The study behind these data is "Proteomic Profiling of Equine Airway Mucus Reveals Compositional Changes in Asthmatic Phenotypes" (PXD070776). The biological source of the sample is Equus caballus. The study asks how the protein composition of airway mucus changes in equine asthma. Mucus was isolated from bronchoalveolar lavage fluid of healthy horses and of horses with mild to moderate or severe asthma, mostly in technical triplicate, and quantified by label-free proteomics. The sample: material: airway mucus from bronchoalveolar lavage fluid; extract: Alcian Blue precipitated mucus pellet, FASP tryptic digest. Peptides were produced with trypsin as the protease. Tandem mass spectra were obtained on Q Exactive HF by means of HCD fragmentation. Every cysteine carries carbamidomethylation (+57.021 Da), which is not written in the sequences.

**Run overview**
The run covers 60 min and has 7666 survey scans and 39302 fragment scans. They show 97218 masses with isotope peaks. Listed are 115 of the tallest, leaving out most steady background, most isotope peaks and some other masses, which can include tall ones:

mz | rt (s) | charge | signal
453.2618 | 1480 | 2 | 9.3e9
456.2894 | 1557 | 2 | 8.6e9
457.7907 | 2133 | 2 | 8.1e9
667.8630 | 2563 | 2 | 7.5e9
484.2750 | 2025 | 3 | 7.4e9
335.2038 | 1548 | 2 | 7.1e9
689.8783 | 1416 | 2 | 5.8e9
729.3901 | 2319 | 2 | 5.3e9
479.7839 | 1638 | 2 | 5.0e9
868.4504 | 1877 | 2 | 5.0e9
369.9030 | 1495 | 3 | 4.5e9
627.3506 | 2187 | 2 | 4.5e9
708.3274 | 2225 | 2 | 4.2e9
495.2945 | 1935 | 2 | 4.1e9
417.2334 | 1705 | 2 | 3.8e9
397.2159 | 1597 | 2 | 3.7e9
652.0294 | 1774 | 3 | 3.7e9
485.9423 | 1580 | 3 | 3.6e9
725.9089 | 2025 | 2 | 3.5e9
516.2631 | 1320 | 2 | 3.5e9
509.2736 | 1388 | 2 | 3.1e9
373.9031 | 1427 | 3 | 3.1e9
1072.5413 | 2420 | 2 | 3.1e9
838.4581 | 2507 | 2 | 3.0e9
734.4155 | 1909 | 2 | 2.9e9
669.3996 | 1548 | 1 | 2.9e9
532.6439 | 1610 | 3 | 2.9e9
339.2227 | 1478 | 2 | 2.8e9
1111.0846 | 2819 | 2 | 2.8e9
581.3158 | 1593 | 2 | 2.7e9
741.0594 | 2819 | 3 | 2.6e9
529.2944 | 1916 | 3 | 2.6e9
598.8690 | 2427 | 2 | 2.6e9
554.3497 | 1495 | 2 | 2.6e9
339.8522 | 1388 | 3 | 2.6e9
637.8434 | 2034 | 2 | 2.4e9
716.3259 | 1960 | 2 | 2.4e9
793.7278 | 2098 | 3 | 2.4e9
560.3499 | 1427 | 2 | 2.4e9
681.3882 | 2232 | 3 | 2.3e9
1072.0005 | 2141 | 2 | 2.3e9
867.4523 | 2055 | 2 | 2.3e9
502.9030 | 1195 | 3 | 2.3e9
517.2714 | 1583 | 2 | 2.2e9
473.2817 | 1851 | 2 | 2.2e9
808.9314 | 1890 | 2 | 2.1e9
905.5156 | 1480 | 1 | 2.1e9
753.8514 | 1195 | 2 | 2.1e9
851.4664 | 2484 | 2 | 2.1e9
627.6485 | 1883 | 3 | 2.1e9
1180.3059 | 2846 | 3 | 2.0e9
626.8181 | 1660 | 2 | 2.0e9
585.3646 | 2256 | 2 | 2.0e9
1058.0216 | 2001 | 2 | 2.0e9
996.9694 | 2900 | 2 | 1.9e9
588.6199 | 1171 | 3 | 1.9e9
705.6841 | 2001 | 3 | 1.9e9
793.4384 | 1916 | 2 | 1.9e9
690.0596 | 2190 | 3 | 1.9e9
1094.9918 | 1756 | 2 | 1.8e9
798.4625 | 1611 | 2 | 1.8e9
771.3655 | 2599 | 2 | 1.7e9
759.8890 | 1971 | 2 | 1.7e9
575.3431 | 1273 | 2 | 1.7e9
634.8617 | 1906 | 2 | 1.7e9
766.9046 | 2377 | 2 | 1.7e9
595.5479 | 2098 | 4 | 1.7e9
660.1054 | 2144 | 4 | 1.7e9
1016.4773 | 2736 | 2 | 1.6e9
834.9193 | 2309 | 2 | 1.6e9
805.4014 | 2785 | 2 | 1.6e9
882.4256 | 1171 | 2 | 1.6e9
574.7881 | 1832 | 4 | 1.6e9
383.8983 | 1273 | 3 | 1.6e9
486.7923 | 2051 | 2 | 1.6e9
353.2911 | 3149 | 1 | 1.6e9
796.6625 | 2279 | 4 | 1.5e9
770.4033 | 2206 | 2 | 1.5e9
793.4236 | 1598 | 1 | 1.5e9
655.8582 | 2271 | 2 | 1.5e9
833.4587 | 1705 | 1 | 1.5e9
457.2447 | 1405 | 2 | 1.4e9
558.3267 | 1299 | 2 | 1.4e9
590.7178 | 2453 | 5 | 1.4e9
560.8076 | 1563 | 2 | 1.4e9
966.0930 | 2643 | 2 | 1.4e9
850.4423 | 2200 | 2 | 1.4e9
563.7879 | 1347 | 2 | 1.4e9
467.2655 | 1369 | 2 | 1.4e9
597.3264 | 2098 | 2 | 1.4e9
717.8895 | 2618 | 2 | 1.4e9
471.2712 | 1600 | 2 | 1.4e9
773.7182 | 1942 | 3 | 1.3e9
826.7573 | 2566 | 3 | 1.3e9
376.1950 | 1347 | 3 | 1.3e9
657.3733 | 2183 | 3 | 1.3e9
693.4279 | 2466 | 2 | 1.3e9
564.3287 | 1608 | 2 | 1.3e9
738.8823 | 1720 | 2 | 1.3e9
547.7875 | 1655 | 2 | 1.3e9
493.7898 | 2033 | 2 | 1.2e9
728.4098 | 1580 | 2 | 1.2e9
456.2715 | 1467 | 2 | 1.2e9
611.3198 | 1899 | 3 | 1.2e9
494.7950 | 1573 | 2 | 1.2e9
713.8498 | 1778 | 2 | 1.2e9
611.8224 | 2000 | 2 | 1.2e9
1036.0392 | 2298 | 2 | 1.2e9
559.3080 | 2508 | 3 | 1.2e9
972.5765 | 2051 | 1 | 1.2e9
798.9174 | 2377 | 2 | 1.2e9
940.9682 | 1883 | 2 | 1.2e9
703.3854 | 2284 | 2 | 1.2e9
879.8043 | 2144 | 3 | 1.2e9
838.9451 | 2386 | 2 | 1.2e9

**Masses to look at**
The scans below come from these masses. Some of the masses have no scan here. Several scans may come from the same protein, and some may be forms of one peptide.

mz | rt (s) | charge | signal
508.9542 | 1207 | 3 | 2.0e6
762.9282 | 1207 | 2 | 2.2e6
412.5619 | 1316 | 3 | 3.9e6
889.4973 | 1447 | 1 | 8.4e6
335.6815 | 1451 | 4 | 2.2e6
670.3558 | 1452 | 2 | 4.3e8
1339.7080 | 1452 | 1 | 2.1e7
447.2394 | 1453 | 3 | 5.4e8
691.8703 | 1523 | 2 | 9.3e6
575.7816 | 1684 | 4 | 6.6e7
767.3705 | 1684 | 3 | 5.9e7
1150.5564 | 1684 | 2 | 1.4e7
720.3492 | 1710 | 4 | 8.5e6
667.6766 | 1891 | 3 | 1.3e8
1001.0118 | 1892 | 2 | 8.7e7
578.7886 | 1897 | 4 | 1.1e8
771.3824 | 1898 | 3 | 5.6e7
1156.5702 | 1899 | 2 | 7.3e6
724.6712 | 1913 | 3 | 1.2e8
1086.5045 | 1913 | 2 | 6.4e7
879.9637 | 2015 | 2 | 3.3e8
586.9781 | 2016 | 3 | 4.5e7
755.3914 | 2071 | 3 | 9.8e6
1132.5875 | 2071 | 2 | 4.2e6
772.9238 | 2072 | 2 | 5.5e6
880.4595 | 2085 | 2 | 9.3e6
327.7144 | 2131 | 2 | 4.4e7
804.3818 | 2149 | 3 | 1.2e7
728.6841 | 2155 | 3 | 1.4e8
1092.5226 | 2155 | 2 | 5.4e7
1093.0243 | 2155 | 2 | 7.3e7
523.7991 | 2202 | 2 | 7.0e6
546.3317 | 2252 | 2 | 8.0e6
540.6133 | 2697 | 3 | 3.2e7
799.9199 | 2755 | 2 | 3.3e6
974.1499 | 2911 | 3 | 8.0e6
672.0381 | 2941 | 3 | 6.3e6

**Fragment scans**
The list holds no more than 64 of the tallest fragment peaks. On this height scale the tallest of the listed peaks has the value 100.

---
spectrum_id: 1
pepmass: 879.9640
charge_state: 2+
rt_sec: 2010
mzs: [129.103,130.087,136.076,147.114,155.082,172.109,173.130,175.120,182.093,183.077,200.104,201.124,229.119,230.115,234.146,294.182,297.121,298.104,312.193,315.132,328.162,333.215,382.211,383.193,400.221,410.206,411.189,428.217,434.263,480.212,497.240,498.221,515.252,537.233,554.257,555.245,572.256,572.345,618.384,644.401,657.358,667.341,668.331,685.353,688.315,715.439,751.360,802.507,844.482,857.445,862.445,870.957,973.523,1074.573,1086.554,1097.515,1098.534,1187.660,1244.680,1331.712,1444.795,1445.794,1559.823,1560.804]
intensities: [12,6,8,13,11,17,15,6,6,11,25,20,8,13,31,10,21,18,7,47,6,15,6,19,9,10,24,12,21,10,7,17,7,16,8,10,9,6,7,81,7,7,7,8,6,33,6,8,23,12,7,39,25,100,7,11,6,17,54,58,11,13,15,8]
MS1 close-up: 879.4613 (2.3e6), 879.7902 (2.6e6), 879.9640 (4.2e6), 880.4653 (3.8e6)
Candidate peptides:
1) QADLSGITEEAPLTVSK (near certain, 99%)
Annotated peaks: {"147.114": "y1 +K", "234.146": "y2 +S", "333.215": "y3 +V", "434.263": "y4 +T", "644.401": "y6 +PL", "715.439": "y7 +A", "844.482": "y8 +E", "973.523": "y9 +E", "1074.573": "y10 +T", "1187.660": "y11 +I", "1244.680": "y12 +G", "1331.712": "y13 +S", "1444.795": "y14 +L", "1559.823": "y15 +D", "200.104": "b2 +QA", "315.132": "b3 +D", "428.217": "b4 +L", "515.252": "b5 +S", "685.353": "b7 +GI", "129.103": "y1-18", "130.087": "y1-17", "657.358": "y13-18^2+", "182.093": "b2-18", "183.077": "b2-17", "297.121": "b3-18", "298.104": "b3-17", "410.206": "b4-18", "411.189": "b4-17", "497.240": "b5-18", "498.221": "b5-17", "554.257": "b6-18", "555.245": "b6-17", "667.341": "b7-18", "668.331": "b7-17", "1097.515": "b11-18", "172.109": "a2", "400.221": "a4", "870.957": "p-18^2+", "173.130": "int. LS-28", "201.124": "int. LS", "229.119": "int. DL", "294.182": "int. PLT-18", "312.193": "int. PLT", "1445.794": "y14 isotope"}

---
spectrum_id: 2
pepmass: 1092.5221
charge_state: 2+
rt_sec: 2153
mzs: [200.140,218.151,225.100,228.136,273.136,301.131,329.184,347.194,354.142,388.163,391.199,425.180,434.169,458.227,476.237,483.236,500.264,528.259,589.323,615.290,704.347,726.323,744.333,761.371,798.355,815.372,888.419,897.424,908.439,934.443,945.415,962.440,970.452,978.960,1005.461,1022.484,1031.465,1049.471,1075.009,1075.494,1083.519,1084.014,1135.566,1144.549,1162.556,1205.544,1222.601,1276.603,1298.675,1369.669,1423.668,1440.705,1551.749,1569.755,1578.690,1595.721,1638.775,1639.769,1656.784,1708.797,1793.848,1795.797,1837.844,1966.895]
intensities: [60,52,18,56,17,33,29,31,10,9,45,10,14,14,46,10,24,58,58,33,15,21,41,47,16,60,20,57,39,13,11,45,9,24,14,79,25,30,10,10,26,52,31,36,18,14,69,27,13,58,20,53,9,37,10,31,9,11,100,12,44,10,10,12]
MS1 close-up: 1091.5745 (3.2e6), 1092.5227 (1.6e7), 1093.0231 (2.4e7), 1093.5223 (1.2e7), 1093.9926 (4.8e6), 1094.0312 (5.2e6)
Candidate peptides:
1) NLYHSEAFSINFGDIEEAK (near certain, 99%)
Annotated peaks: {"218.151": "y2 +AK", "347.194": "y3 +E", "476.237": "y4 +E", "589.323": "y5 +I", "704.347": "y6 +D", "761.371": "y7 +G", "908.439": "y8 +F", "1022.484": "y9 +N", "1135.566": "y10 +I", "1222.601": "y11 +S", "1369.669": "y12 +F", "1440.705": "y13 +A", "1569.755": "y14 +E", "1656.784": "y15 +S", "1793.848": "y16 +H", "897.424": "y16^2+", "978.960": "y17^2+ +Y", "228.136": "b2 +NL", "391.199": "b3 +Y", "528.259": "b4 +H", "615.290": "b5 +S", "744.333": "b6 +E", "815.372": "b7 +A", "962.440": "b8 +F", "1049.471": "b9 +S", "1162.556": "b10 +I", "1276.603": "b11 +N", "1423.668": "b12 +F", "1595.721": "b14 +GD", "1708.797": "b15 +I", "1837.844": "b16 +E", "1966.895": "b17 +E", "329.184": "y3-18", "458.227": "y4-18", "1005.461": "y9-17", "1551.749": "y14-18", "1638.775": "y15-18", "1639.769": "y15-17", "888.419": "y16-18^2+", "970.452": "y17-17^2+", "726.323": "b6-18", "945.415": "b8-17", "1031.465": "b9-18", "1144.549": "b10-18", "1578.690": "b14-17", "200.140": "a2", "500.264": "a4", "934.443": "a8", "1083.519": "p-18^2+", "1084.014": "p-17^2+", "225.100": "int. HS", "273.136": "int. YH-28", "301.131": "int. YH", "354.142": "int. HSE", "388.163": "int. YHS", "425.180": "int. HSEA", "434.169": "int. NFGD"}

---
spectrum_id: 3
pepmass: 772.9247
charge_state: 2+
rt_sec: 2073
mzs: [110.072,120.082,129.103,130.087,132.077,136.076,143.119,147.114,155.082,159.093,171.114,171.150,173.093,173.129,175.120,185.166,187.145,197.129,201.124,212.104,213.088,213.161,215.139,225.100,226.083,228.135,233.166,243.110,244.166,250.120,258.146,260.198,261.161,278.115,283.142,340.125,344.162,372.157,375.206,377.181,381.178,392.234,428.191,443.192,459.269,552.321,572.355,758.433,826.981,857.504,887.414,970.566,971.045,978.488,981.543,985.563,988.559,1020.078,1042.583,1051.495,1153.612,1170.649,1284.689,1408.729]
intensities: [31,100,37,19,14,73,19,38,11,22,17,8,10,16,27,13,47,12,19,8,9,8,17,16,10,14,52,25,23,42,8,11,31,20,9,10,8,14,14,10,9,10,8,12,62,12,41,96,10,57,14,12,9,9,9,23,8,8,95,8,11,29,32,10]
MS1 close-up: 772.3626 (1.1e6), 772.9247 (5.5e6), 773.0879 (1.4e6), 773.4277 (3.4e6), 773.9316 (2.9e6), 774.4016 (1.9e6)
Candidate peptides:
1) FLNQGQVWIGGAVR (near certain, 99%)
Annotated peaks: {"175.120": "y1 +R", "459.269": "y5", "572.355": "y6 +I", "758.433": "y7 +W", "857.504": "y8 +V", "985.563": "y9 +Q", "1042.583": "y10 +G", "1170.649": "y11 +Q", "1284.689": "y12 +N", "261.161": "b2 +FL", "375.206": "b3 +N", "1153.612": "y11-17", "233.166": "a2", "143.119": "int. IG-28", "171.114": "int. IG", "228.135": "int. LN", "243.110": "int. NQ", "428.191": "int. NQGQ", "120.082": "immonium F", "159.093": "immonium W"}

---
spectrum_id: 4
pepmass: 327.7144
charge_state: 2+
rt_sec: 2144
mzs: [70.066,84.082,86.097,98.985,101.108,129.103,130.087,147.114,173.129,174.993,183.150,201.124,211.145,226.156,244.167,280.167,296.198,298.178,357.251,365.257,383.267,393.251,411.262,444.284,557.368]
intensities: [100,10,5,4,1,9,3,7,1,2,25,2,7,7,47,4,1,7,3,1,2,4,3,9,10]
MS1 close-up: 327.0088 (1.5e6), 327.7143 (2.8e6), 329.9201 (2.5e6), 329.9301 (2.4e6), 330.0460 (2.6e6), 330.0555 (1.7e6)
Candidate peptides:
1) LPVGGVL (toss-up, 55%)
Annotated peaks: {"444.284": "y5", "211.145": "b2 +LP", "183.150": "a2", "70.066": "immonium P", "86.097": "immonium L/I"}

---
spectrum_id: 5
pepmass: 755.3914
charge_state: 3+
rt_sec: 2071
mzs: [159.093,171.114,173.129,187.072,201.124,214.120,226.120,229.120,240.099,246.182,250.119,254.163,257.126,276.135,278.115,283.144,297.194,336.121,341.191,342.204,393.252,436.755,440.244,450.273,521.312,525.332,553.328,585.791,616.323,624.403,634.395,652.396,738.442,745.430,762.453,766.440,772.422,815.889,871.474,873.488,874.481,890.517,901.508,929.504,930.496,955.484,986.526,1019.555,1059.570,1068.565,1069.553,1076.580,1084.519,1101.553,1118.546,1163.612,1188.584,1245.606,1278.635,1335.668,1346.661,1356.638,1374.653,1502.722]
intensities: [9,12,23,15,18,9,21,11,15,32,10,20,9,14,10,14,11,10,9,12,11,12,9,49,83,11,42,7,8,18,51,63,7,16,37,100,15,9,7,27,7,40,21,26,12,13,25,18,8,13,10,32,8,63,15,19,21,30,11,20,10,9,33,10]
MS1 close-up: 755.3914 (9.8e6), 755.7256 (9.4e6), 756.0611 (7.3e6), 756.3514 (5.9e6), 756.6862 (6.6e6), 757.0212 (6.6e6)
Candidate peptides:
1) RPWLVNYGDSGEQQIAGFVK (near certain, 99%)
Annotated peaks: {"246.182": "y2 +VK", "393.252": "y3 +F", "450.273": "y4 +G", "521.312": "y5 +A", "634.395": "y6 +I", "762.453": "y7 +Q", "890.517": "y8 +Q", "1019.555": "y9 +E", "1076.580": "y10 +G", "1163.612": "y11 +S", "1278.635": "y12 +D", "1335.668": "y13 +G", "254.163": "b2 +RP", "440.244": "b3 +W", "553.328": "b4 +L", "652.396": "b5 +V", "766.440": "b6 +N", "929.504": "b7 +Y", "986.526": "b8 +G", "1101.553": "b9 +D", "1188.584": "b10 +S", "1245.606": "b11 +G", "1374.653": "b12 +E", "1502.722": "b13 +Q", "815.889": "b14^2+ +Q", "745.430": "y7-17", "873.488": "y8-17", "1084.519": "b9-17", "585.791": "b10-18^2+", "1356.638": "b12-18", "525.332": "a4", "624.403": "a5", "738.442": "a6", "901.508": "a7", "1346.661": "a12", "187.072": "int. GE", "214.120": "int. VN", "250.119": "int. NY-28", "257.126": "int. QQ", "276.135": "int. AGF", "278.115": "int. NY", "336.121": "int. YGD", "159.093": "immonium W"}

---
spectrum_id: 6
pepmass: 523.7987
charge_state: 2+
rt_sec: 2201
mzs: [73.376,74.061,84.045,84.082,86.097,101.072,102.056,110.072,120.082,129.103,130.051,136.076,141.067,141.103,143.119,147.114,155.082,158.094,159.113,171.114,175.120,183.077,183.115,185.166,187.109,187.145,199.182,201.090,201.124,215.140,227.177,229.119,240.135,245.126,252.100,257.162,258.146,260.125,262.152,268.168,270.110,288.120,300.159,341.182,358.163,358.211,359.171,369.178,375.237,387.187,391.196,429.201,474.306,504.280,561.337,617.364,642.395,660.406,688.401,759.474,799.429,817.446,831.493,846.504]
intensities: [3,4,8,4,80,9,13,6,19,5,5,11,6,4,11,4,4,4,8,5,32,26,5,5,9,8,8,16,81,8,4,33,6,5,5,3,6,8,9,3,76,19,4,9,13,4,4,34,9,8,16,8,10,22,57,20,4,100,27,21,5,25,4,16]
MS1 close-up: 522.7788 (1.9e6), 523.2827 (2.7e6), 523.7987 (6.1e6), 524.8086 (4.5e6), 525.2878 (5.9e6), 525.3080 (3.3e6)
Candidate peptides:
1) EKEVSVSLR (near certain, 98%)
Annotated peaks: {"175.120": "y1 +R", "375.237": "y3 +SL", "474.306": "y4 +V", "561.337": "y5 +S", "660.406": "y6 +V", "258.146": "b2 +EK", "387.187": "b3 +E", "158.094": "y1-17", "358.211": "y3-17", "642.395": "y6-18", "240.135": "b2-18", "369.178": "b3-18", "102.056": "a1", "84.045": "immonium E-18", "84.082": "immonium K-17", "86.097": "immonium L/I"}

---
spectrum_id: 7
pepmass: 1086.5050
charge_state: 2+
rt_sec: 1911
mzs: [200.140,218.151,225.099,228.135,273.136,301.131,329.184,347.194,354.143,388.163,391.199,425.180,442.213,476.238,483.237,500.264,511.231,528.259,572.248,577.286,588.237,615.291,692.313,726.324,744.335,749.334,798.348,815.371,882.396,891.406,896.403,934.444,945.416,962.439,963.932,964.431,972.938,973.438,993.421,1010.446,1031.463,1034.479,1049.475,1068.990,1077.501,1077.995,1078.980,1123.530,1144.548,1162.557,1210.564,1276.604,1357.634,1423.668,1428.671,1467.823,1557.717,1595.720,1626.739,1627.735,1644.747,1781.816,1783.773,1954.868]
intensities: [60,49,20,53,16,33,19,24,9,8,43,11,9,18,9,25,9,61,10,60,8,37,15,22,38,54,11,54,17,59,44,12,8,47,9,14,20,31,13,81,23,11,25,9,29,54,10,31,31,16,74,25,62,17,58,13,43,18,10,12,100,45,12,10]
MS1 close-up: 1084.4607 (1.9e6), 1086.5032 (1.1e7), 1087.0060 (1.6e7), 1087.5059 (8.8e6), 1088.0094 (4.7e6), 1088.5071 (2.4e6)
Candidate peptides:
1) NLYHSEAFSINFGDTEEAK (near certain, 99%)
Annotated peaks: {"218.151": "y2 +AK", "347.194": "y3 +E", "476.238": "y4 +E", "577.286": "y5 +T", "692.313": "y6 +D", "749.334": "y7 +G", "896.403": "y8 +F", "1010.446": "y9 +N", "1123.530": "y10 +I", "1210.564": "y11 +S", "1357.634": "y12 +F", "1428.671": "y13 +A", "1557.717": "y14 +E", "1644.747": "y15 +S", "1781.816": "y16 +H", "891.406": "y16^2+", "972.938": "y17^2+ +Y", "228.135": "b2 +NL", "391.199": "b3 +Y", "528.259": "b4 +H", "615.291": "b5 +S", "744.335": "b6 +E", "815.371": "b7 +A", "962.439": "b8 +F", "1049.475": "b9 +S", "1162.557": "b10 +I", "1276.604": "b11 +N", "1423.668": "b12 +F", "1595.720": "b14 +GD", "1954.868": "b17 +TEE", "329.184": "y3-18", "993.421": "y9-17", "1626.739": "y15-18", "882.396": "y16-18^2+", "963.932": "y17-18^2+", "964.431": "y17-17^2+", "511.231": "b4-17", "726.324": "b6-18", "945.416": "b8-17", "1031.463": "b9-18", "1144.548": "b10-18", "200.140": "a2", "500.264": "a4", "934.444": "a8", "1077.501": "p-18^2+", "1077.995": "p-17^2+", "225.099": "int. HS", "273.136": "int. YH-28", "301.131": "int. YH", "354.143": "int. HSE", "388.163": "int. YHS", "425.180": "int. HSEA", "973.438": "y17^2+ isotope", "1627.735": "y15-18 isotope"}

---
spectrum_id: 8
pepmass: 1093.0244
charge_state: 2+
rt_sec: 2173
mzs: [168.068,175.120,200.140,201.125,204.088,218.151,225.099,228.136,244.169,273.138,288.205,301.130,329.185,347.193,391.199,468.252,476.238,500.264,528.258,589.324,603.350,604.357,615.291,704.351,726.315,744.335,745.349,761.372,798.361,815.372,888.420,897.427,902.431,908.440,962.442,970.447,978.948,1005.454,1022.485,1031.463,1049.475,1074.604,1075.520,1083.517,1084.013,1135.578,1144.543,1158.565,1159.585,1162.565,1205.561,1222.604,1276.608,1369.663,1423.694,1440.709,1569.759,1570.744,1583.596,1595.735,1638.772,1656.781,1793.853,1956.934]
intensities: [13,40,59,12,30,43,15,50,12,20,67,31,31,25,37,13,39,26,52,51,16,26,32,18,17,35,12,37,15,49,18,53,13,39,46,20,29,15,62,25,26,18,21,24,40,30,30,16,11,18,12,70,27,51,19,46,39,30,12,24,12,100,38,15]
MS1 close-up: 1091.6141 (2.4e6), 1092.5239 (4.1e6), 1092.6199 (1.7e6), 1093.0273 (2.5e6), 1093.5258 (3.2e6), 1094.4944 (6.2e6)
Candidate peptides:
1) NLYHSEAFSINFGDIEEAK at M+1 (near certain, 99%)
Annotated peaks: {"218.151": "y2 +AK", "347.193": "y3 +E", "476.238": "y4 +E", "589.324": "y5 +I", "704.351": "y6 +D", "761.372": "y7 +G", "908.440": "y8 +F", "1022.485": "y9 +N", "1135.578": "y10 +I", "1222.604": "y11 +S", "1369.663": "y12 +F", "1440.709": "y13 +A", "1569.759": "y14 +E", "1656.781": "y15 +S", "1793.853": "y16 +H", "897.427": "y16^2+", "978.948": "y17^2+ +Y", "228.136": "b2 +NL", "391.199": "b3 +Y", "528.258": "b4 +H", "615.291": "b5 +S", "744.335": "b6 +E", "815.372": "b7 +A", "962.442": "b8 +F", "1049.475": "b9 +S", "1162.565": "b10 +I", "1276.608": "b11 +N", "1595.735": "b14 +FGD", "798.361": "b14^2+", "201.125": "y2-17", "329.185": "y3-18", "1005.454": "y9-17", "1205.561": "y11-17", "1423.694": "y13-17", "1638.772": "y15-18", "888.420": "y16-18^2+", "970.447": "y17-17^2+", "1031.463": "b9-18", "1144.543": "b10-18", "200.140": "a2", "500.264": "a4", "1083.517": "p-18^2+", "1084.013": "p-17^2+", "225.099": "int. HS", "273.138": "int. YH-28", "301.130": "int. YH"}

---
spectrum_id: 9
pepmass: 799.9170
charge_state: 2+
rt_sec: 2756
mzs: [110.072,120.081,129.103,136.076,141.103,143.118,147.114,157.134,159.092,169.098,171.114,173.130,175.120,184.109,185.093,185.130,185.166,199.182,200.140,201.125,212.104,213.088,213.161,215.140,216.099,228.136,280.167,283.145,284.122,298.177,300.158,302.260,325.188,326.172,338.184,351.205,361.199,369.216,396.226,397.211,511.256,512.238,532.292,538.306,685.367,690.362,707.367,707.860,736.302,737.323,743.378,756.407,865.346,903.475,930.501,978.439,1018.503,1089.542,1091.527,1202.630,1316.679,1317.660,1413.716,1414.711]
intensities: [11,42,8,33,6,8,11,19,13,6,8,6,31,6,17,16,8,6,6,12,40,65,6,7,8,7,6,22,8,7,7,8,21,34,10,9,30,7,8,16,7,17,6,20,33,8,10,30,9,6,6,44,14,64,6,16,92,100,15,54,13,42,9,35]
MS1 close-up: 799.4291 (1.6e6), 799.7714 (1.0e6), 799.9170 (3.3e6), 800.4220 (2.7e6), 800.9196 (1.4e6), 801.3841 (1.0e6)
Candidate peptides:
1) IAPN[+0.9840]LADFAFSLYR (near certain, 98%)
Annotated peaks: {"175.120": "y1 +R", "338.184": "y2 +Y", "538.306": "y4 +SL", "685.367": "y5 +F", "756.407": "y6 +A", "903.475": "y7 +F", "1018.503": "y8 +D", "1089.542": "y9 +A", "1202.630": "y10 +L", "1317.660": "y11 +N[+0.9840]", "1414.711": "y12 +P", "707.860": "y12^2+", "743.378": "y13^2+ +A", "185.130": "b2 +IA", "397.211": "b4 +PN[+0.9840]", "157.134": "a2", "369.216": "a4", "141.103": "int. AP-28", "169.098": "int. AP", "173.130": "int. SL-28", "185.093": "int. PN[+0.9840]-28", "201.125": "int. SL", "213.088": "int. PN[+0.9840]", "300.158": "int. N[+0.9840]LA", "326.172": "int. PN[+0.9840]L", "511.256": "int. FSLY", "512.238": "int. PN[+0.9840]LAD", "120.081": "immonium F", "136.076": "immonium Y"}

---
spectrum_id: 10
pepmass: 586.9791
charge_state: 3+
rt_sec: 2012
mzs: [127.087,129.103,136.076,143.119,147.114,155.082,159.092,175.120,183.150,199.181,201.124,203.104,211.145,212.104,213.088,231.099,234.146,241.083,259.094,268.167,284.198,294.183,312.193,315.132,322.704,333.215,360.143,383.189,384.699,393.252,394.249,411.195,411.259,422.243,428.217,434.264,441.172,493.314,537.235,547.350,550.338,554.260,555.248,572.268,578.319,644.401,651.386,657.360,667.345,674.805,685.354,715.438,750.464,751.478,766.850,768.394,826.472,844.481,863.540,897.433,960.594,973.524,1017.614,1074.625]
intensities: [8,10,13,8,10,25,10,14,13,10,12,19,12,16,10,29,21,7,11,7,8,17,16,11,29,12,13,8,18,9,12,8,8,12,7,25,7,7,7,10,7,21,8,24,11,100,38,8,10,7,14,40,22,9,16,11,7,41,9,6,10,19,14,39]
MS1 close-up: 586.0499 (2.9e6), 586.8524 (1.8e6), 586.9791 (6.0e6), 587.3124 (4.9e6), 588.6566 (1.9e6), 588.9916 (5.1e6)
The same neutral mass as scan 1, in a different charge state and at about the same time. Shared peaks include scan 1's y1, y2, y3, y4, y6, y7, y8 and y9.
Candidate peptides:
1) QADLSGITEEAPLTVSK (near certain, 99%)
Annotated peaks: {"147.114": "y1 +K", "234.146": "y2 +S", "333.215": "y3 +V", "434.264": "y4 +T", "547.350": "y5 +L", "644.401": "y6 +P", "322.704": "y6^2+", "715.438": "y7 +A", "844.481": "y8 +E", "973.524": "y9 +E", "315.132": "b3 +QAD", "428.217": "b4 +L", "572.268": "b6 +SG", "685.354": "b7 +I", "129.103": "y1-18", "826.472": "y8-18", "657.360": "y13-18^2+", "554.260": "b6-18", "555.248": "b6-17", "667.345": "b7-18", "768.394": "b8-18", "897.433": "b9-18", "183.150": "int. PL-28", "201.124": "int. LS", "203.104": "int. TE-28", "211.145": "int. PL", "213.088": "int. TE-18", "231.099": "int. TE", "241.083": "int. EE-18", "259.094": "int. EE", "294.183": "int. PLT-18", "312.193": "int. PLT", "360.143": "int. TEE", "411.259": "int. PLTV"}

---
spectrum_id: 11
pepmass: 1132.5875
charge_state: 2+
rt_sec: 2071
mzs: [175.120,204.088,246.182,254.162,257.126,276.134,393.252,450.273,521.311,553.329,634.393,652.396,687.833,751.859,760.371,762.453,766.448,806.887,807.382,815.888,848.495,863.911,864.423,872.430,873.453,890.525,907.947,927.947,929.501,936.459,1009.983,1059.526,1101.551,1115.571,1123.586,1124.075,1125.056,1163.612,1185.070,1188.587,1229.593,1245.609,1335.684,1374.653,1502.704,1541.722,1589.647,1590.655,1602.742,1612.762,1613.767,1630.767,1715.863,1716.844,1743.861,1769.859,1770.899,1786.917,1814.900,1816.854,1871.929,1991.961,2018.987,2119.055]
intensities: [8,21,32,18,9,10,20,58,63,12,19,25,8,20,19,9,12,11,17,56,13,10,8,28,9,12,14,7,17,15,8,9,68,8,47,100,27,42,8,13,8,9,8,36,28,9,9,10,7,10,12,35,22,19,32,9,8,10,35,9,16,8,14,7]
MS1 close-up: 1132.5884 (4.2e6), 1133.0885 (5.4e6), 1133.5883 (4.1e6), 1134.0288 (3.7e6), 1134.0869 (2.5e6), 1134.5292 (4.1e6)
Same neutral mass as scan 5, at another charge and at about the same time. The peaks in common include that scan's y2, y3, y4, y5, y6, y7, y8 and y11.
Candidate peptides:
1) RPWLVNYGDSGEQQIAGFVK (near certain, 99%)
Annotated peaks: {"246.182": "y2 +VK", "393.252": "y3 +F", "450.273": "y4 +G", "521.311": "y5 +A", "634.393": "y6 +I", "762.453": "y7 +Q", "890.525": "y8 +Q", "1163.612": "y11 +SGE", "1612.762": "y15", "806.887": "y15^2+", "254.162": "b2 +RP", "553.329": "b4 +WL", "652.396": "b5 +V", "766.448": "b6 +N", "929.501": "b7 +Y", "1101.551": "b9 +GD", "1188.587": "b10 +S", "1245.609": "b11 +G", "1374.653": "b12 +E", "687.833": "b12^2+", "1502.704": "b13 +Q", "751.859": "b13^2+", "1630.767": "b14 +Q", "815.888": "b14^2+", "1743.861": "b15 +I", "872.430": "b15^2+", "1814.900": "b16 +A", "907.947": "b16^2+", "1871.929": "b17 +G", "936.459": "b17^2+", "2018.987": "b18 +F", "1009.983": "b18^2+", "1059.526": "b19^2+ +V", "807.382": "b14-17^2+", "863.911": "b15-17^2+", "927.947": "b17-17^2+", "1715.863": "a15", "1123.586": "p-18^2+", "1124.075": "p-17^2+", "257.126": "int. QQ", "276.134": "int. AGF", "1613.767": "y15 isotope"}

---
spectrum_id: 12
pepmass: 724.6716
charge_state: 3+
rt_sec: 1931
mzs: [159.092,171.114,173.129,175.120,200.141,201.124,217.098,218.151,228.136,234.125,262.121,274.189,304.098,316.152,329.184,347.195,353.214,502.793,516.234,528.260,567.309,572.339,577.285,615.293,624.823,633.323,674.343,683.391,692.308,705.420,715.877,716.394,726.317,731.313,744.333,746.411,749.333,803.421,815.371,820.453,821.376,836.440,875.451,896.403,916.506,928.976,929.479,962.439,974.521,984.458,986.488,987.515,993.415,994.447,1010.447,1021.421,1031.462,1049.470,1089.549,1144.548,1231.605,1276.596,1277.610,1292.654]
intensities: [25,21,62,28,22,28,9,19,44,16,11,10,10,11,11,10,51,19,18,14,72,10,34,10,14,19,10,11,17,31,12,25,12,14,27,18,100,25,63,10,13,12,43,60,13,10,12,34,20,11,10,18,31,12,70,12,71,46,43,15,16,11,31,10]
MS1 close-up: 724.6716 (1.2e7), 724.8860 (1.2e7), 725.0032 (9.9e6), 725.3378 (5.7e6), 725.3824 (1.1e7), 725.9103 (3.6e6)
Same neutral mass as scan 7, in a different charge state and at about the same time. Shared peaks include scan 7's b11, y2, y3, y5, y6, y7, y8 and y9.
Candidate peptides:
1) NLYHSEAFSINFGDTEEAK (near certain, 99%)
Annotated peaks: {"218.151": "y2 +AK", "347.195": "y3 +E", "577.285": "y5 +TE", "692.308": "y6 +D", "749.333": "y7 +G", "896.403": "y8 +F", "1010.447": "y9 +N", "228.136": "b2 +NL", "528.260": "b4 +YH", "615.293": "b5 +S", "744.333": "b6 +E", "815.371": "b7 +A", "962.439": "b8 +F", "1049.470": "b9 +S", "1276.596": "b11 +IN", "201.124": "y2-17", "329.184": "y3-18", "993.415": "y9-17", "726.317": "b6-18", "1031.462": "b9-18", "516.234": "b9-18^2+", "1144.548": "b10-18", "200.141": "a2", "234.125": "int. NF-28", "262.121": "int. NF"}

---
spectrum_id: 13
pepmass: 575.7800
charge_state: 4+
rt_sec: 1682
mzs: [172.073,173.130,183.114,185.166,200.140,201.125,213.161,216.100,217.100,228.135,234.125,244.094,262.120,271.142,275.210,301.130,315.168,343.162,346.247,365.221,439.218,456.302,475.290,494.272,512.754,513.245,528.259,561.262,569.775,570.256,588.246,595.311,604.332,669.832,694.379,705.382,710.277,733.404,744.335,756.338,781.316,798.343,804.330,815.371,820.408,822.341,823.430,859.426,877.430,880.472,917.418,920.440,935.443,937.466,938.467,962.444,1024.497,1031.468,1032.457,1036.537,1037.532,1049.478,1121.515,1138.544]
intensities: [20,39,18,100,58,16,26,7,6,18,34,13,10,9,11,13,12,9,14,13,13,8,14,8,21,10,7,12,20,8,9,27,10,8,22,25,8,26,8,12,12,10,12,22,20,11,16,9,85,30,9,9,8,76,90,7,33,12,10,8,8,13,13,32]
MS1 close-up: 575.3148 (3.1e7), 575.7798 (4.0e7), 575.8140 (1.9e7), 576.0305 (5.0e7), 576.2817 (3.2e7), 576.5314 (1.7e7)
Compared with scan 7, this peptide measures about 128.10 Da heavier. Shared peaks include that scan's b2, b4, b6, b7, b8 and b9. Shifted by that mass: that scan's y2 to 346.247 (y3 here), y3 to 475.290 (y4 here), y4 to 604.332 (y5 here), y5 to 705.382 (y6 here), y6 to 820.408 (y7 here).
Candidate peptides:
1) NLYHSEAFSINFGDTEEAKK (near certain, 99%)
Annotated peaks: {"275.210": "y2 +KK", "346.247": "y3 +A", "475.290": "y4 +E", "604.332": "y5 +E", "705.382": "y6 +T", "820.408": "y7 +D", "877.430": "y8 +G", "439.218": "y8^2+", "1024.497": "y9 +F", "512.754": "y9^2+", "1138.544": "y10 +N", "569.775": "y10^2+", "669.832": "y12^2+ +SI", "228.135": "b2 +NL", "528.259": "b4 +YH", "744.335": "b6 +SE", "815.371": "b7 +A", "962.444": "b8 +F", "1049.478": "b9 +S", "859.426": "y8-18", "1121.515": "y10-17", "561.262": "y10-17^2+", "798.343": "b7-17", "1031.468": "b9-18", "1032.457": "b9-17", "200.140": "a2", "315.168": "int. SIN"}

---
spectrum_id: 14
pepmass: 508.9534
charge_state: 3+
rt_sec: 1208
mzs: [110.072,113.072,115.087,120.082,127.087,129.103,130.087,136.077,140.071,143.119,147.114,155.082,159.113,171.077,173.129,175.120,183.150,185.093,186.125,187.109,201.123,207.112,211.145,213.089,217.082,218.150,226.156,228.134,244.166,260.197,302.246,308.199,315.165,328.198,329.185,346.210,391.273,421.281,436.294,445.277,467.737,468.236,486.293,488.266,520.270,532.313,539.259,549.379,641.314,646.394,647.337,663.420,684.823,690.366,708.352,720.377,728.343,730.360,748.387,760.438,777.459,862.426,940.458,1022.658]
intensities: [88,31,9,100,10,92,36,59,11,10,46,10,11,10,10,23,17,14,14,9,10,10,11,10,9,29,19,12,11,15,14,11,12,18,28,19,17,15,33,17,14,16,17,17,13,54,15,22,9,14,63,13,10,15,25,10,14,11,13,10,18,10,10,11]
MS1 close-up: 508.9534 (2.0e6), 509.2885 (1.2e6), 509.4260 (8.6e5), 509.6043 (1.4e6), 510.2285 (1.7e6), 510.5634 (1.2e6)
Candidate peptides:
1) KPPLLNNTDSVQAK (near certain, 99%)
Annotated peaks: {"147.114": "y1 +K", "218.150": "y2 +A", "346.210": "y3 +Q", "445.277": "y4 +V", "532.313": "y5 +S", "647.337": "y6 +D", "748.387": "y7 +T", "862.426": "y8 +N", "226.156": "b2 +KP", "436.294": "b4 +PL", "549.379": "b5 +L", "663.420": "b6 +N", "777.459": "b7 +N", "129.103": "y1-18", "130.087": "y1-17", "201.123": "y2-17", "328.198": "y3-18", "329.185": "y3-17", "315.165": "y6-18^2+", "690.366": "y13-17^2+", "646.394": "b6-17", "760.438": "b7-17", "488.266": "b9-18^2+", "308.199": "int. PPL", "421.281": "int. PPLL"}

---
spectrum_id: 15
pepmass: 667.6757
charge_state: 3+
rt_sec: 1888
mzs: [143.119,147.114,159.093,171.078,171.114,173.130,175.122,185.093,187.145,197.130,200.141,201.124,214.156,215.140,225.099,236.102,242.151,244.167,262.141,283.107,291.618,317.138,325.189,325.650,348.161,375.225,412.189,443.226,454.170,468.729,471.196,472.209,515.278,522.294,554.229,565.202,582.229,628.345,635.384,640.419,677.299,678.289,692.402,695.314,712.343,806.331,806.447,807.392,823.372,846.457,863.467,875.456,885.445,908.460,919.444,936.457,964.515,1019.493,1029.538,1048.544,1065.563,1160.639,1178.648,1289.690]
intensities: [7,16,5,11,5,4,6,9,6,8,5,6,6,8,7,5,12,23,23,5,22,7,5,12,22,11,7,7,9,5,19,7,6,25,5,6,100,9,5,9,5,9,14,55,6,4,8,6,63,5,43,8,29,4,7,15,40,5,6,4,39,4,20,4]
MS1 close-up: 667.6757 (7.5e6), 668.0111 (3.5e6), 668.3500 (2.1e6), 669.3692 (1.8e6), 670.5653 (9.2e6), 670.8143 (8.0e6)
Candidate peptides:
1) HSDNQLQLTTGNGLFIDK (near certain, 99%)
Annotated peaks: {"147.114": "y1 +K", "262.141": "y2 +D", "375.225": "y3 +I", "522.294": "y4 +F", "635.384": "y5 +L", "692.402": "y6 +G", "806.447": "y7 +N", "863.467": "y8 +G", "964.515": "y9 +T", "1065.563": "y10 +T", "1178.648": "y11 +L", "225.099": "b2 +HS", "454.170": "b4 +DN", "582.229": "b5 +Q", "291.618": "b5^2+", "695.314": "b6 +L", "348.161": "b6^2+", "823.372": "b7 +Q", "412.189": "b7^2+", "936.457": "b8 +L", "468.729": "b8^2+", "1048.544": "y10-17", "1160.639": "y11-18", "1289.690": "y12-17", "565.202": "b5-17", "283.107": "b5-17^2+", "677.299": "b6-18", "678.289": "b6-17", "1019.493": "b9-18", "908.460": "a8", "143.119": "int. GL-28", "171.114": "int. GL", "187.145": "int. LT-28", "197.130": "int. LT-18", "214.156": "int. QL-28", "215.140": "int. LT", "242.151": "int. QL"}

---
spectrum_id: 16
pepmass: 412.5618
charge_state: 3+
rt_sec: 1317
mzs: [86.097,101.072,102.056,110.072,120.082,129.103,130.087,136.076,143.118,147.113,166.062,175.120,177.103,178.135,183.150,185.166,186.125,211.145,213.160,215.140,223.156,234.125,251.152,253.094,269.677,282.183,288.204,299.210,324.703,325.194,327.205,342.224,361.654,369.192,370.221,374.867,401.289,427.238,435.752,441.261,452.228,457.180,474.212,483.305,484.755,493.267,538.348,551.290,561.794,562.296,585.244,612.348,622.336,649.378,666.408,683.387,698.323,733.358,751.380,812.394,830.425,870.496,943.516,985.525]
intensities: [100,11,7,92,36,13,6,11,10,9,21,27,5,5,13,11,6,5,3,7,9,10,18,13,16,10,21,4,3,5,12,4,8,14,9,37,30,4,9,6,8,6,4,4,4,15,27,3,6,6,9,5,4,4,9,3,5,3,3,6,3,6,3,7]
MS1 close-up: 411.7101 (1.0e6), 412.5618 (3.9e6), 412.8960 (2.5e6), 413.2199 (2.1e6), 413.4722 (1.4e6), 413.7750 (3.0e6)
Candidate peptides:
1) IHDGFQHLLR (near certain, 99%)
Annotated peaks: {"175.120": "y1 +R", "288.204": "y2 +L", "401.289": "y3 +L", "538.348": "y4 +H", "269.677": "y4^2+", "666.408": "y5 +Q", "870.496": "y7 +GF", "435.752": "y7^2+", "985.525": "y8 +D", "493.267": "y8^2+", "561.794": "y9^2+ +H", "374.867": "y9^3+", "251.152": "b2 +IH", "698.323": "b6", "649.378": "y5-17", "325.194": "y5-17^2+", "427.238": "y7-17^2+", "484.755": "y8-17^2+", "223.156": "a2", "253.094": "int. HD", "86.097": "immonium L/I", "101.072": "immonium Q", "110.072": "immonium H", "120.082": "immonium F", "562.296": "y9^2+ isotope"}

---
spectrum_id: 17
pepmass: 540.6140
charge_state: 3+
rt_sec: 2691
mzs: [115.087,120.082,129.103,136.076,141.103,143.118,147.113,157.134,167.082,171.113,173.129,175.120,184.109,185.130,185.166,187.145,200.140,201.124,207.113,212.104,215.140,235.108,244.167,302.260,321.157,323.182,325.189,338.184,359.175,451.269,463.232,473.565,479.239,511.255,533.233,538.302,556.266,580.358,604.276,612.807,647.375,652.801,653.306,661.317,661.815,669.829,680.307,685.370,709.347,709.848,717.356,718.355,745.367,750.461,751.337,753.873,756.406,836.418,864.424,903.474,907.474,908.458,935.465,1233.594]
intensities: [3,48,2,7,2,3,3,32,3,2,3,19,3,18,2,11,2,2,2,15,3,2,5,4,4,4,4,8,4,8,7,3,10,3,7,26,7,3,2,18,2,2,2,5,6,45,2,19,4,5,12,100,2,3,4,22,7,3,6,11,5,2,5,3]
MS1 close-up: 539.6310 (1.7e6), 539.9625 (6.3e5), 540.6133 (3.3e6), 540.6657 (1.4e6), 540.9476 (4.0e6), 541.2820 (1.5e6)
Relative to scan 9, the neutral mass is about 21.00 Da heavier. Recurring here: that scan's b2, y1, y2, y4, y5, y6 and y7. Moved by the same mass, divided by the ion's charge: that scan's y12^2+ to 718.355, y13^2+ to 753.873.
Candidate peptides:
1) IAPNLADFAFSLYR plus a sodium ion in place of a proton (+21.982 Da), site not determined (very likely, 90%)
Annotated peaks: {"175.120": "y1 +R", "338.184": "y2 +Y", "451.269": "y3 +L", "538.302": "y4 +S", "685.370": "y5 +F", "756.406": "y6 +A", "903.474": "y7 +F", "556.266": "y9^2+ +AD[+21.9819]", "612.807": "y10^2+ +L", "669.829": "y11^2+ +N", "718.355": "y12^2+ +P", "479.239": "y12^3+", "753.873": "y13^2+ +A", "185.130": "b2 +IA", "717.356": "b7", "864.424": "b8 +F", "935.465": "b9 +A", "321.157": "y2-17", "661.317": "y11-17^2+", "709.347": "y12-18^2+", "709.848": "y12-17^2+", "745.367": "y13-17^2+", "157.134": "a2", "907.474": "a9", "173.129": "int. SL-28", "184.109": "int. PN-28", "201.124": "int. SL", "207.113": "int. FS-28", "212.104": "int. PN", "235.108": "int. FS", "325.189": "int. PNL", "511.255": "int. FSLY", "533.233": "int. PNLAD[+21.9819]", "680.307": "int. PNLAD[+21.9819]F", "120.082": "immonium F", "136.076": "immonium Y", "661.815": "y11-17^2+ isotope"}

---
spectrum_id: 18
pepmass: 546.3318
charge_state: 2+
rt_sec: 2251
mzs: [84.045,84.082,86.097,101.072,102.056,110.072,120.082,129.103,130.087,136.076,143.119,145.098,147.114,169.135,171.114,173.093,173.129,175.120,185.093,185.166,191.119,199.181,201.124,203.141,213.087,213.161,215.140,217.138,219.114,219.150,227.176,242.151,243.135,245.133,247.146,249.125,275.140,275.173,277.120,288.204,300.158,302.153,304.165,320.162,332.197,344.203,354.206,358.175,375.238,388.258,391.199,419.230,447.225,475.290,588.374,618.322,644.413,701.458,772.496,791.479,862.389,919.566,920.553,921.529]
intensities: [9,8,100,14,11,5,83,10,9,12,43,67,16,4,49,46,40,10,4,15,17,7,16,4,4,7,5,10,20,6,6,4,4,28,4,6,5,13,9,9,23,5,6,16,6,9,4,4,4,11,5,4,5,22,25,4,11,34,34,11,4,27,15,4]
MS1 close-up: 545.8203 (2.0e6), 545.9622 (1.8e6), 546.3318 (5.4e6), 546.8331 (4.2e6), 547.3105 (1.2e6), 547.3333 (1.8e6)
Candidate peptides:
1) TAFALLSLGAK (near certain, 99%)
Annotated peaks: {"147.114": "y1 +K", "275.173": "y3 +GA", "388.258": "y4 +L", "475.290": "y5 +S", "588.374": "y6 +L", "701.458": "y7 +L", "772.496": "y8 +A", "919.566": "y9 +F", "173.093": "b2 +TA", "320.162": "b3 +F", "391.199": "b4 +A", "129.103": "y1-18", "130.087": "y1-17", "201.124": "y2-17", "302.153": "b3-18", "145.098": "a2", "143.119": "int. LG-28", "171.114": "int. LG", "191.119": "int. AF-28", "199.181": "int. LL-28", "219.114": "int. AF", "227.176": "int. LL", "242.151": "int. LGA", "332.197": "int. FAL", "84.082": "immonium K-17", "86.097": "immonium L/I", "120.082": "immonium F"}

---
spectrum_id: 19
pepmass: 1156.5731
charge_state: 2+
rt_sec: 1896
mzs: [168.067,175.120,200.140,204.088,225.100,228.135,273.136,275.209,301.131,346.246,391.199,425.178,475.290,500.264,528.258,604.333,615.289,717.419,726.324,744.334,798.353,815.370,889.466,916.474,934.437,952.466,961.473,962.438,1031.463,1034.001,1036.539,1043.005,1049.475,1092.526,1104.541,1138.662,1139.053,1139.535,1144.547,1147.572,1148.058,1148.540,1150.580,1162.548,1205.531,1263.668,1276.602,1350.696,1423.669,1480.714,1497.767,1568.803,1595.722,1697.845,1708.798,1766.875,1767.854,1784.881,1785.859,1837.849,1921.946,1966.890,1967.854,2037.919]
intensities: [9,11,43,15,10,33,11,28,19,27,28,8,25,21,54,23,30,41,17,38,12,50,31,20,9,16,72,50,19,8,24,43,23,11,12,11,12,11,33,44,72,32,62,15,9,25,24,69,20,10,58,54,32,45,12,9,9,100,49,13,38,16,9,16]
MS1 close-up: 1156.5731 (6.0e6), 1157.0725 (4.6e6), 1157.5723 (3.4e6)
Against scan 2, the neutral mass is about 128.10 Da heavier. Shared peaks include that scan's b9, b10, b11, b12, b14, b15, b16 and b17. Shifted by that mass: that scan's y2 to 346.246 (y3 here), y3 to 475.290 (y4 here), y4 to 604.333 (y5 here), y5 to 717.419 (y6 here), y7 to 889.466 (y8 here).
Candidate peptides:
1) NLYHSEAFSINFGDIEEAKK (near certain, 99%)
Annotated peaks: {"275.209": "y2 +KK", "346.246": "y3 +A", "475.290": "y4 +E", "604.333": "y5 +E", "717.419": "y6 +I", "889.466": "y8 +GD", "1036.539": "y9 +F", "1150.580": "y10 +N", "1263.668": "y11 +I", "1350.696": "y12 +S", "1497.767": "y13 +F", "1568.803": "y14 +A", "1697.845": "y15 +E", "1784.881": "y16 +S", "1921.946": "y17 +H", "961.473": "y17^2+", "1043.005": "y18^2+ +Y", "228.135": "b2 +NL", "391.199": "b3 +Y", "528.258": "b4 +H", "615.289": "b5 +S", "744.334": "b6 +E", "815.370": "b7 +A", "962.438": "b8 +F", "1049.475": "b9 +S", "1162.548": "b10 +I", "1276.602": "b11 +N", "1423.669": "b12 +F", "1595.722": "b14 +GD", "1708.798": "b15 +I", "1837.849": "b16 +E", "1966.890": "b17 +E", "2037.919": "b18 +A", "1766.875": "y16-18", "1767.854": "y16-17", "952.466": "y17-18^2+", "1034.001": "y18-18^2+", "726.324": "b6-18", "1031.463": "b9-18", "1144.547": "b10-18", "200.140": "a2", "500.264": "a4", "1147.572": "p-18^2+", "1148.058": "p-17^2+", "225.100": "int. HS", "273.136": "int. YH-28", "301.131": "int. YH", "425.178": "int. HSEA"}

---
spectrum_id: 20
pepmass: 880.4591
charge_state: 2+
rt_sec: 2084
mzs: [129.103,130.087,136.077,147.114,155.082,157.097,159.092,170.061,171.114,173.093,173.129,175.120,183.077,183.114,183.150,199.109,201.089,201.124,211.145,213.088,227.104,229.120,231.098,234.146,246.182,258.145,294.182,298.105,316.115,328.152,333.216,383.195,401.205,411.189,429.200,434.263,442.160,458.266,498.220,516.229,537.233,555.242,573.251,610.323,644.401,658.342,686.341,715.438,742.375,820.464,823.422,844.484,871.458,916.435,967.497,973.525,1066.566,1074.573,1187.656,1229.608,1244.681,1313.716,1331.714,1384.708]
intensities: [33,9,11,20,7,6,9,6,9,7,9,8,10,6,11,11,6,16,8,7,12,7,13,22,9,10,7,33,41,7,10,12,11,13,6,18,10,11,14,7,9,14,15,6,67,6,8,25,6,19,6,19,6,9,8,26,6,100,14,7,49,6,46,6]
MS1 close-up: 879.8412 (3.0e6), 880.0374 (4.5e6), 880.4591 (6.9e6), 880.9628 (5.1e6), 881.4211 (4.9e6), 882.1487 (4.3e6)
Compared with scan 10, this peptide measures about 0.99 Da heavier. The peaks in common include scan 10's y1, y2, y3, y4, y6, y7, y8 and y9. Shifted by that mass: that scan's b3 to 316.115, b4 to 429.200, b6 to 573.251, b7 to 686.341.
Candidate peptides:
1) Q[+0.9840]ADLSGITEEAPLTVSK (near certain, 99%)
Annotated peaks: {"147.114": "y1 +K", "234.146": "y2 +S", "333.216": "y3 +V", "434.263": "y4 +T", "644.401": "y6 +PL", "715.438": "y7 +A", "844.484": "y8 +E", "973.525": "y9 +E", "1074.573": "y10 +T", "1187.656": "y11 +I", "1244.681": "y12 +G", "1331.714": "y13 +S", "201.089": "b2 +Q[+0.9840]A", "316.115": "b3 +D", "429.200": "b4 +L", "516.229": "b5 +S", "573.251": "b6 +G", "686.341": "b7 +I", "916.435": "b9 +TE", "129.103": "y1-18", "130.087": "y1-17", "183.077": "b2-18", "298.105": "b3-18", "411.189": "b4-18", "498.220": "b5-18", "555.242": "b6-18", "173.093": "a2", "401.205": "a4", "658.342": "a7", "871.458": "p-18^2+", "171.114": "int. GI", "173.129": "int. LS-28", "183.114": "int. LS-18", "183.150": "int. PL-28", "201.124": "int. LS", "211.145": "int. PL", "213.088": "int. TE-18", "229.120": "int. DL", "231.098": "int. TE", "258.145": "int. LSG"}

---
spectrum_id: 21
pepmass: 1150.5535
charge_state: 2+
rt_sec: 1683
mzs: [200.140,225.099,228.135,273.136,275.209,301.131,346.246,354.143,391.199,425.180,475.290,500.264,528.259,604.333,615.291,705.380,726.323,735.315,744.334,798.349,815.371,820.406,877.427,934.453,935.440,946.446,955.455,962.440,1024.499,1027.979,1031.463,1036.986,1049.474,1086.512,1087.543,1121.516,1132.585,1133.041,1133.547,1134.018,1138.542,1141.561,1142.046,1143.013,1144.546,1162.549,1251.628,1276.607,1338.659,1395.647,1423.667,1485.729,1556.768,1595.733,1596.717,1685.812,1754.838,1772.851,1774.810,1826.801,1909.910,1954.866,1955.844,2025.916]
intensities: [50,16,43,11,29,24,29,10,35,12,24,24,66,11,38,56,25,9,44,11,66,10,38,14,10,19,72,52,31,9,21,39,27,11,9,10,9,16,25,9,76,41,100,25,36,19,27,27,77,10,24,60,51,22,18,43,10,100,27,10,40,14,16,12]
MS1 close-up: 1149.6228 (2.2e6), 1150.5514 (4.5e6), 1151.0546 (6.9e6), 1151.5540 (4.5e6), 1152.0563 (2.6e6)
Same neutral mass as scan 13, at another charge and at about the same time. Shared peaks include that scan's y3, y4, y5, y6, y7, y8, y9 and y10.
Candidate peptides:
1) NLYHSEAFSINFGDTEEAKK (near certain, 99%)
Annotated peaks: {"275.209": "y2 +KK", "346.246": "y3 +A", "475.290": "y4 +E", "604.333": "y5 +E", "705.380": "y6 +T", "820.406": "y7 +D", "877.427": "y8 +G", "1024.499": "y9 +F", "1138.542": "y10 +N", "1251.628": "y11 +I", "1338.659": "y12 +S", "1485.729": "y13 +F", "1556.768": "y14 +A", "1685.812": "y15 +E", "1772.851": "y16 +S", "1909.910": "y17 +H", "955.455": "y17^2+", "1036.986": "y18^2+ +Y", "228.135": "b2 +NL", "391.199": "b3 +Y", "528.259": "b4 +H", "615.291": "b5 +S", "744.334": "b6 +E", "815.371": "b7 +A", "962.440": "b8 +F", "1049.474": "b9 +S", "1162.549": "b10 +I", "1276.607": "b11 +N", "1423.667": "b12 +F", "1595.733": "b14 +GD", "1954.866": "b17 +TEE", "1121.516": "y10-17", "1754.838": "y16-18", "946.446": "y17-18^2+", "1027.979": "y18-18^2+", "726.323": "b6-18", "1031.463": "b9-18", "1144.546": "b10-18", "200.140": "a2", "500.264": "a4", "1142.046": "p-17^2+", "225.099": "int. HS", "273.136": "int. YH-28", "301.131": "int. YH", "354.143": "int. HSE", "425.180": "int. HSEA"}

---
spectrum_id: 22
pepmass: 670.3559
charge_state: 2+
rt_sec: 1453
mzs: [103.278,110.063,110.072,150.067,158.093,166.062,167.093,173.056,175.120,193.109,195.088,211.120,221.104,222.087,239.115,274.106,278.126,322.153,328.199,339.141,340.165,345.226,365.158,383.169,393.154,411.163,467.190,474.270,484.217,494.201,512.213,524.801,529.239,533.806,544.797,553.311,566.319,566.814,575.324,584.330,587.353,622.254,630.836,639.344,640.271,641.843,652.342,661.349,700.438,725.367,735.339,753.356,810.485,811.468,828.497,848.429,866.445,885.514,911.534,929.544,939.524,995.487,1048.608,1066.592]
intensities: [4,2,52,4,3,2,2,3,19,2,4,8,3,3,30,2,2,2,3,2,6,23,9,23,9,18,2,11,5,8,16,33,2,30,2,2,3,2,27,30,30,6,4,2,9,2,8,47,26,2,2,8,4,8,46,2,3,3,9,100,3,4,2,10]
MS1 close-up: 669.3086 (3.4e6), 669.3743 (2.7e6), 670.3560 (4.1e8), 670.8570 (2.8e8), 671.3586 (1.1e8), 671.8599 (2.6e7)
Candidate peptides:
1) GDTHTQILEGLR (near certain, 99%)
Annotated peaks: {"175.120": "y1 +R", "345.226": "y3 +GL", "474.270": "y4 +E", "587.353": "y5 +L", "700.438": "y6 +I", "828.497": "y7 +Q", "929.544": "y8 +T", "533.806": "y9^2+ +H", "584.330": "y10^2+ +T", "641.843": "y11^2+ +D", "173.056": "b2 +GD", "274.106": "b3 +T", "411.163": "b4 +H", "512.213": "b5 +T", "640.271": "b6 +Q", "753.356": "b7 +I", "866.445": "b8 +L", "995.487": "b9 +E", "158.093": "y1-17", "328.199": "y3-17", "810.485": "y7-18", "811.468": "y7-17", "911.534": "y8-18", "524.801": "y9-18^2+", "575.324": "y10-18^2+", "393.154": "b4-18", "494.201": "b5-18", "622.254": "b6-18", "735.339": "b7-18", "848.429": "b8-18", "383.169": "a4", "484.217": "a5", "661.349": "p-18^2+", "211.120": "int. TH-28", "221.104": "int. TH-18", "239.115": "int. TH", "322.153": "int. THT-18", "340.165": "int. THT", "110.072": "immonium H"}

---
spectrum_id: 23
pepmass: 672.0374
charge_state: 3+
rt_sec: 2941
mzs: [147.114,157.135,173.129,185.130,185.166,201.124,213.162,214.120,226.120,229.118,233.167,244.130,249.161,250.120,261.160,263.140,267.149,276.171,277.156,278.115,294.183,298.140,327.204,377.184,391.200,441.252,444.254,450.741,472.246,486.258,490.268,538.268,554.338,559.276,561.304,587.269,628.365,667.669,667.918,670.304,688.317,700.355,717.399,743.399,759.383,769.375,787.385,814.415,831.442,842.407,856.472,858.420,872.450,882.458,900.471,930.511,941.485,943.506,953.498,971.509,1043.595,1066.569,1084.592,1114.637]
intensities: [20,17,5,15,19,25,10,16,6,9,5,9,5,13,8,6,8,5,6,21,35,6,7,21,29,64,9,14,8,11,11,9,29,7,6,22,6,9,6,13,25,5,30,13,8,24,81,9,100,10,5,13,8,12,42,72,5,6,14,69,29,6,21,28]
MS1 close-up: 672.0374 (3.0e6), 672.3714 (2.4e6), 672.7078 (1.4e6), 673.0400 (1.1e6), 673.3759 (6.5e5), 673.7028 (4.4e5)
Candidate peptides:
1) DLDKDTVLALVNYIFFK (near certain, 99%)
Annotated peaks: {"147.114": "y1 +K", "294.183": "y2 +F", "441.252": "y3 +F", "554.338": "y4 +I", "717.399": "y5 +Y", "831.442": "y6 +N", "930.511": "y7 +V", "1043.595": "y8 +L", "1114.637": "y9 +A", "229.118": "b2 +DL", "472.246": "b4 +DK", "587.269": "b5 +D", "688.317": "b6 +T", "787.385": "b7 +V", "900.471": "b8 +L", "450.741": "b8^2+", "971.509": "b9 +A", "486.258": "b9^2+", "1084.592": "b10 +L", "276.171": "y2-18", "277.156": "y2-17", "814.415": "y6-17", "670.304": "b6-18", "769.375": "b7-18", "882.458": "b8-18", "953.498": "b9-18", "201.124": "a2", "559.276": "a5", "157.135": "int. LA-28", "185.130": "int. LA", "185.166": "int. VL-28", "213.162": "int. VL", "214.120": "int. VN", "233.167": "int. IF-28", "244.130": "int. DK", "250.120": "int. NY-28", "261.160": "int. IF", "278.115": "int. NY", "327.204": "int. LVN", "377.184": "int. VNY", "391.200": "int. NYI", "490.268": "int. LVNY", "538.268": "int. NYIF"}

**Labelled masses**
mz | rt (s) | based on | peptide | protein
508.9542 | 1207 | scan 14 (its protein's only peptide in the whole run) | KPPLLNNTDSVQAK | PARP1 (rests on one peptide)
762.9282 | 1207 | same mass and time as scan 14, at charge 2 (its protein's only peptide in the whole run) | KPPLLNNTDSVQAK | PARP1 (rests on one peptide)
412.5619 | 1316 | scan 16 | IHDGFQHLLR | a variant or close relative of SERPINA1
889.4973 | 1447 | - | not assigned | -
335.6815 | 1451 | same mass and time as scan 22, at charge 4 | GDTHTQILEGLR | SERPINA1
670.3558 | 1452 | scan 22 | GDTHTQILEGLR | SERPINA1
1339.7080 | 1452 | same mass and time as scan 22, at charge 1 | GDTHTQILEGLR | SERPINA1
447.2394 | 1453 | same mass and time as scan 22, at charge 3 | GDTHTQILEGLR | SERPINA1
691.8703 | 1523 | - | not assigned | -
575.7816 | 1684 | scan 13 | NLYHSEAFSINFGDTEEAKK | SERPINA1
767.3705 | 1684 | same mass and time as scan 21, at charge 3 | NLYHSEAFSINFGDTEEAKK | SERPINA1
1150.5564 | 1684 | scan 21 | NLYHSEAFSINFGDTEEAKK | SERPINA1
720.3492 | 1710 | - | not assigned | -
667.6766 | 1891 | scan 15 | HSDNQLQLTTGNGLFIDK | SERPINA1
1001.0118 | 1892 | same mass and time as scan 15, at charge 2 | HSDNQLQLTTGNGLFIDK | SERPINA1
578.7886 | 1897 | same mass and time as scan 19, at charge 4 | NLYHSEAFSINFGDIEEAKK | a variant or close relative of SERPINA1
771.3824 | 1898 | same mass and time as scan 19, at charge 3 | NLYHSEAFSINFGDIEEAKK | a variant or close relative of SERPINA1
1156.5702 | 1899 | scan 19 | NLYHSEAFSINFGDIEEAKK | a variant or close relative of SERPINA1
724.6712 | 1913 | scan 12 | NLYHSEAFSINFGDTEEAK | SERPINA1
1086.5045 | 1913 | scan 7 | NLYHSEAFSINFGDTEEAK | SERPINA1
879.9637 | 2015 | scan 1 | QADLSGITEEAPLTVSK | a variant or close relative of SERPINA1
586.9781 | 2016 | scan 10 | QADLSGITEEAPLTVSK | a variant or close relative of SERPINA1
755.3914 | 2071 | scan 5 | RPWLVNYGDSGEQQIAGFVK | CTSA
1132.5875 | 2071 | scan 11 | RPWLVNYGDSGEQQIAGFVK | CTSA
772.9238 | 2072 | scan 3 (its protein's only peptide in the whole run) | FLNQGQVWIGGAVR | Uncharacterized protein (A0A3Q2H313) (rests on one peptide)
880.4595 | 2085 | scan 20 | Q[+0.9840]ADLSGITEEAPLTVSK | a variant or close relative of SERPINA1
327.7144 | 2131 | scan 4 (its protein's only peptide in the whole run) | LPVGGVL (uncertain) | GTF3C3, if the peptide is right (rests on one peptide)
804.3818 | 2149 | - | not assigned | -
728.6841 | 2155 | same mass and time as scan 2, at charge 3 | NLYHSEAFSINFGDIEEAK | a variant or close relative of SERPINA1
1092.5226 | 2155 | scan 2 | NLYHSEAFSINFGDIEEAK | a variant or close relative of SERPINA1
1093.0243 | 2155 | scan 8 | NLYHSEAFSINFGDIEEAK at M+1 | a variant or close relative of SERPINA1
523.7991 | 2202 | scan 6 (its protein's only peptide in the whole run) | EKEVSVSLR | FAT2 (rests on one peptide)
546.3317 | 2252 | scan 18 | TAFALLSLGAK | SERPINA1
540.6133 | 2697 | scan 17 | IAPNLADFAFSLYR with a sodium ion in place of a proton (+21.982 Da); the site is not settled | SERPINA1
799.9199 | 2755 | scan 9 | IAPN[+0.9840]LADFAFSLYR | SERPINA1
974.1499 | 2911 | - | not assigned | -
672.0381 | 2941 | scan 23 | DLDKDTVLALVNYIFFK | SERPINA1

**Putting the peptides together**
- Scans 1, 2, 7, 8, 9, 10, 12, 13, 15, 16, 17, 18, 19, 20, 21, 22 and 23: 11 peptides of Serpin family A member 1 (SERPINA1, A0A5F5PRE7) or of its close relatives.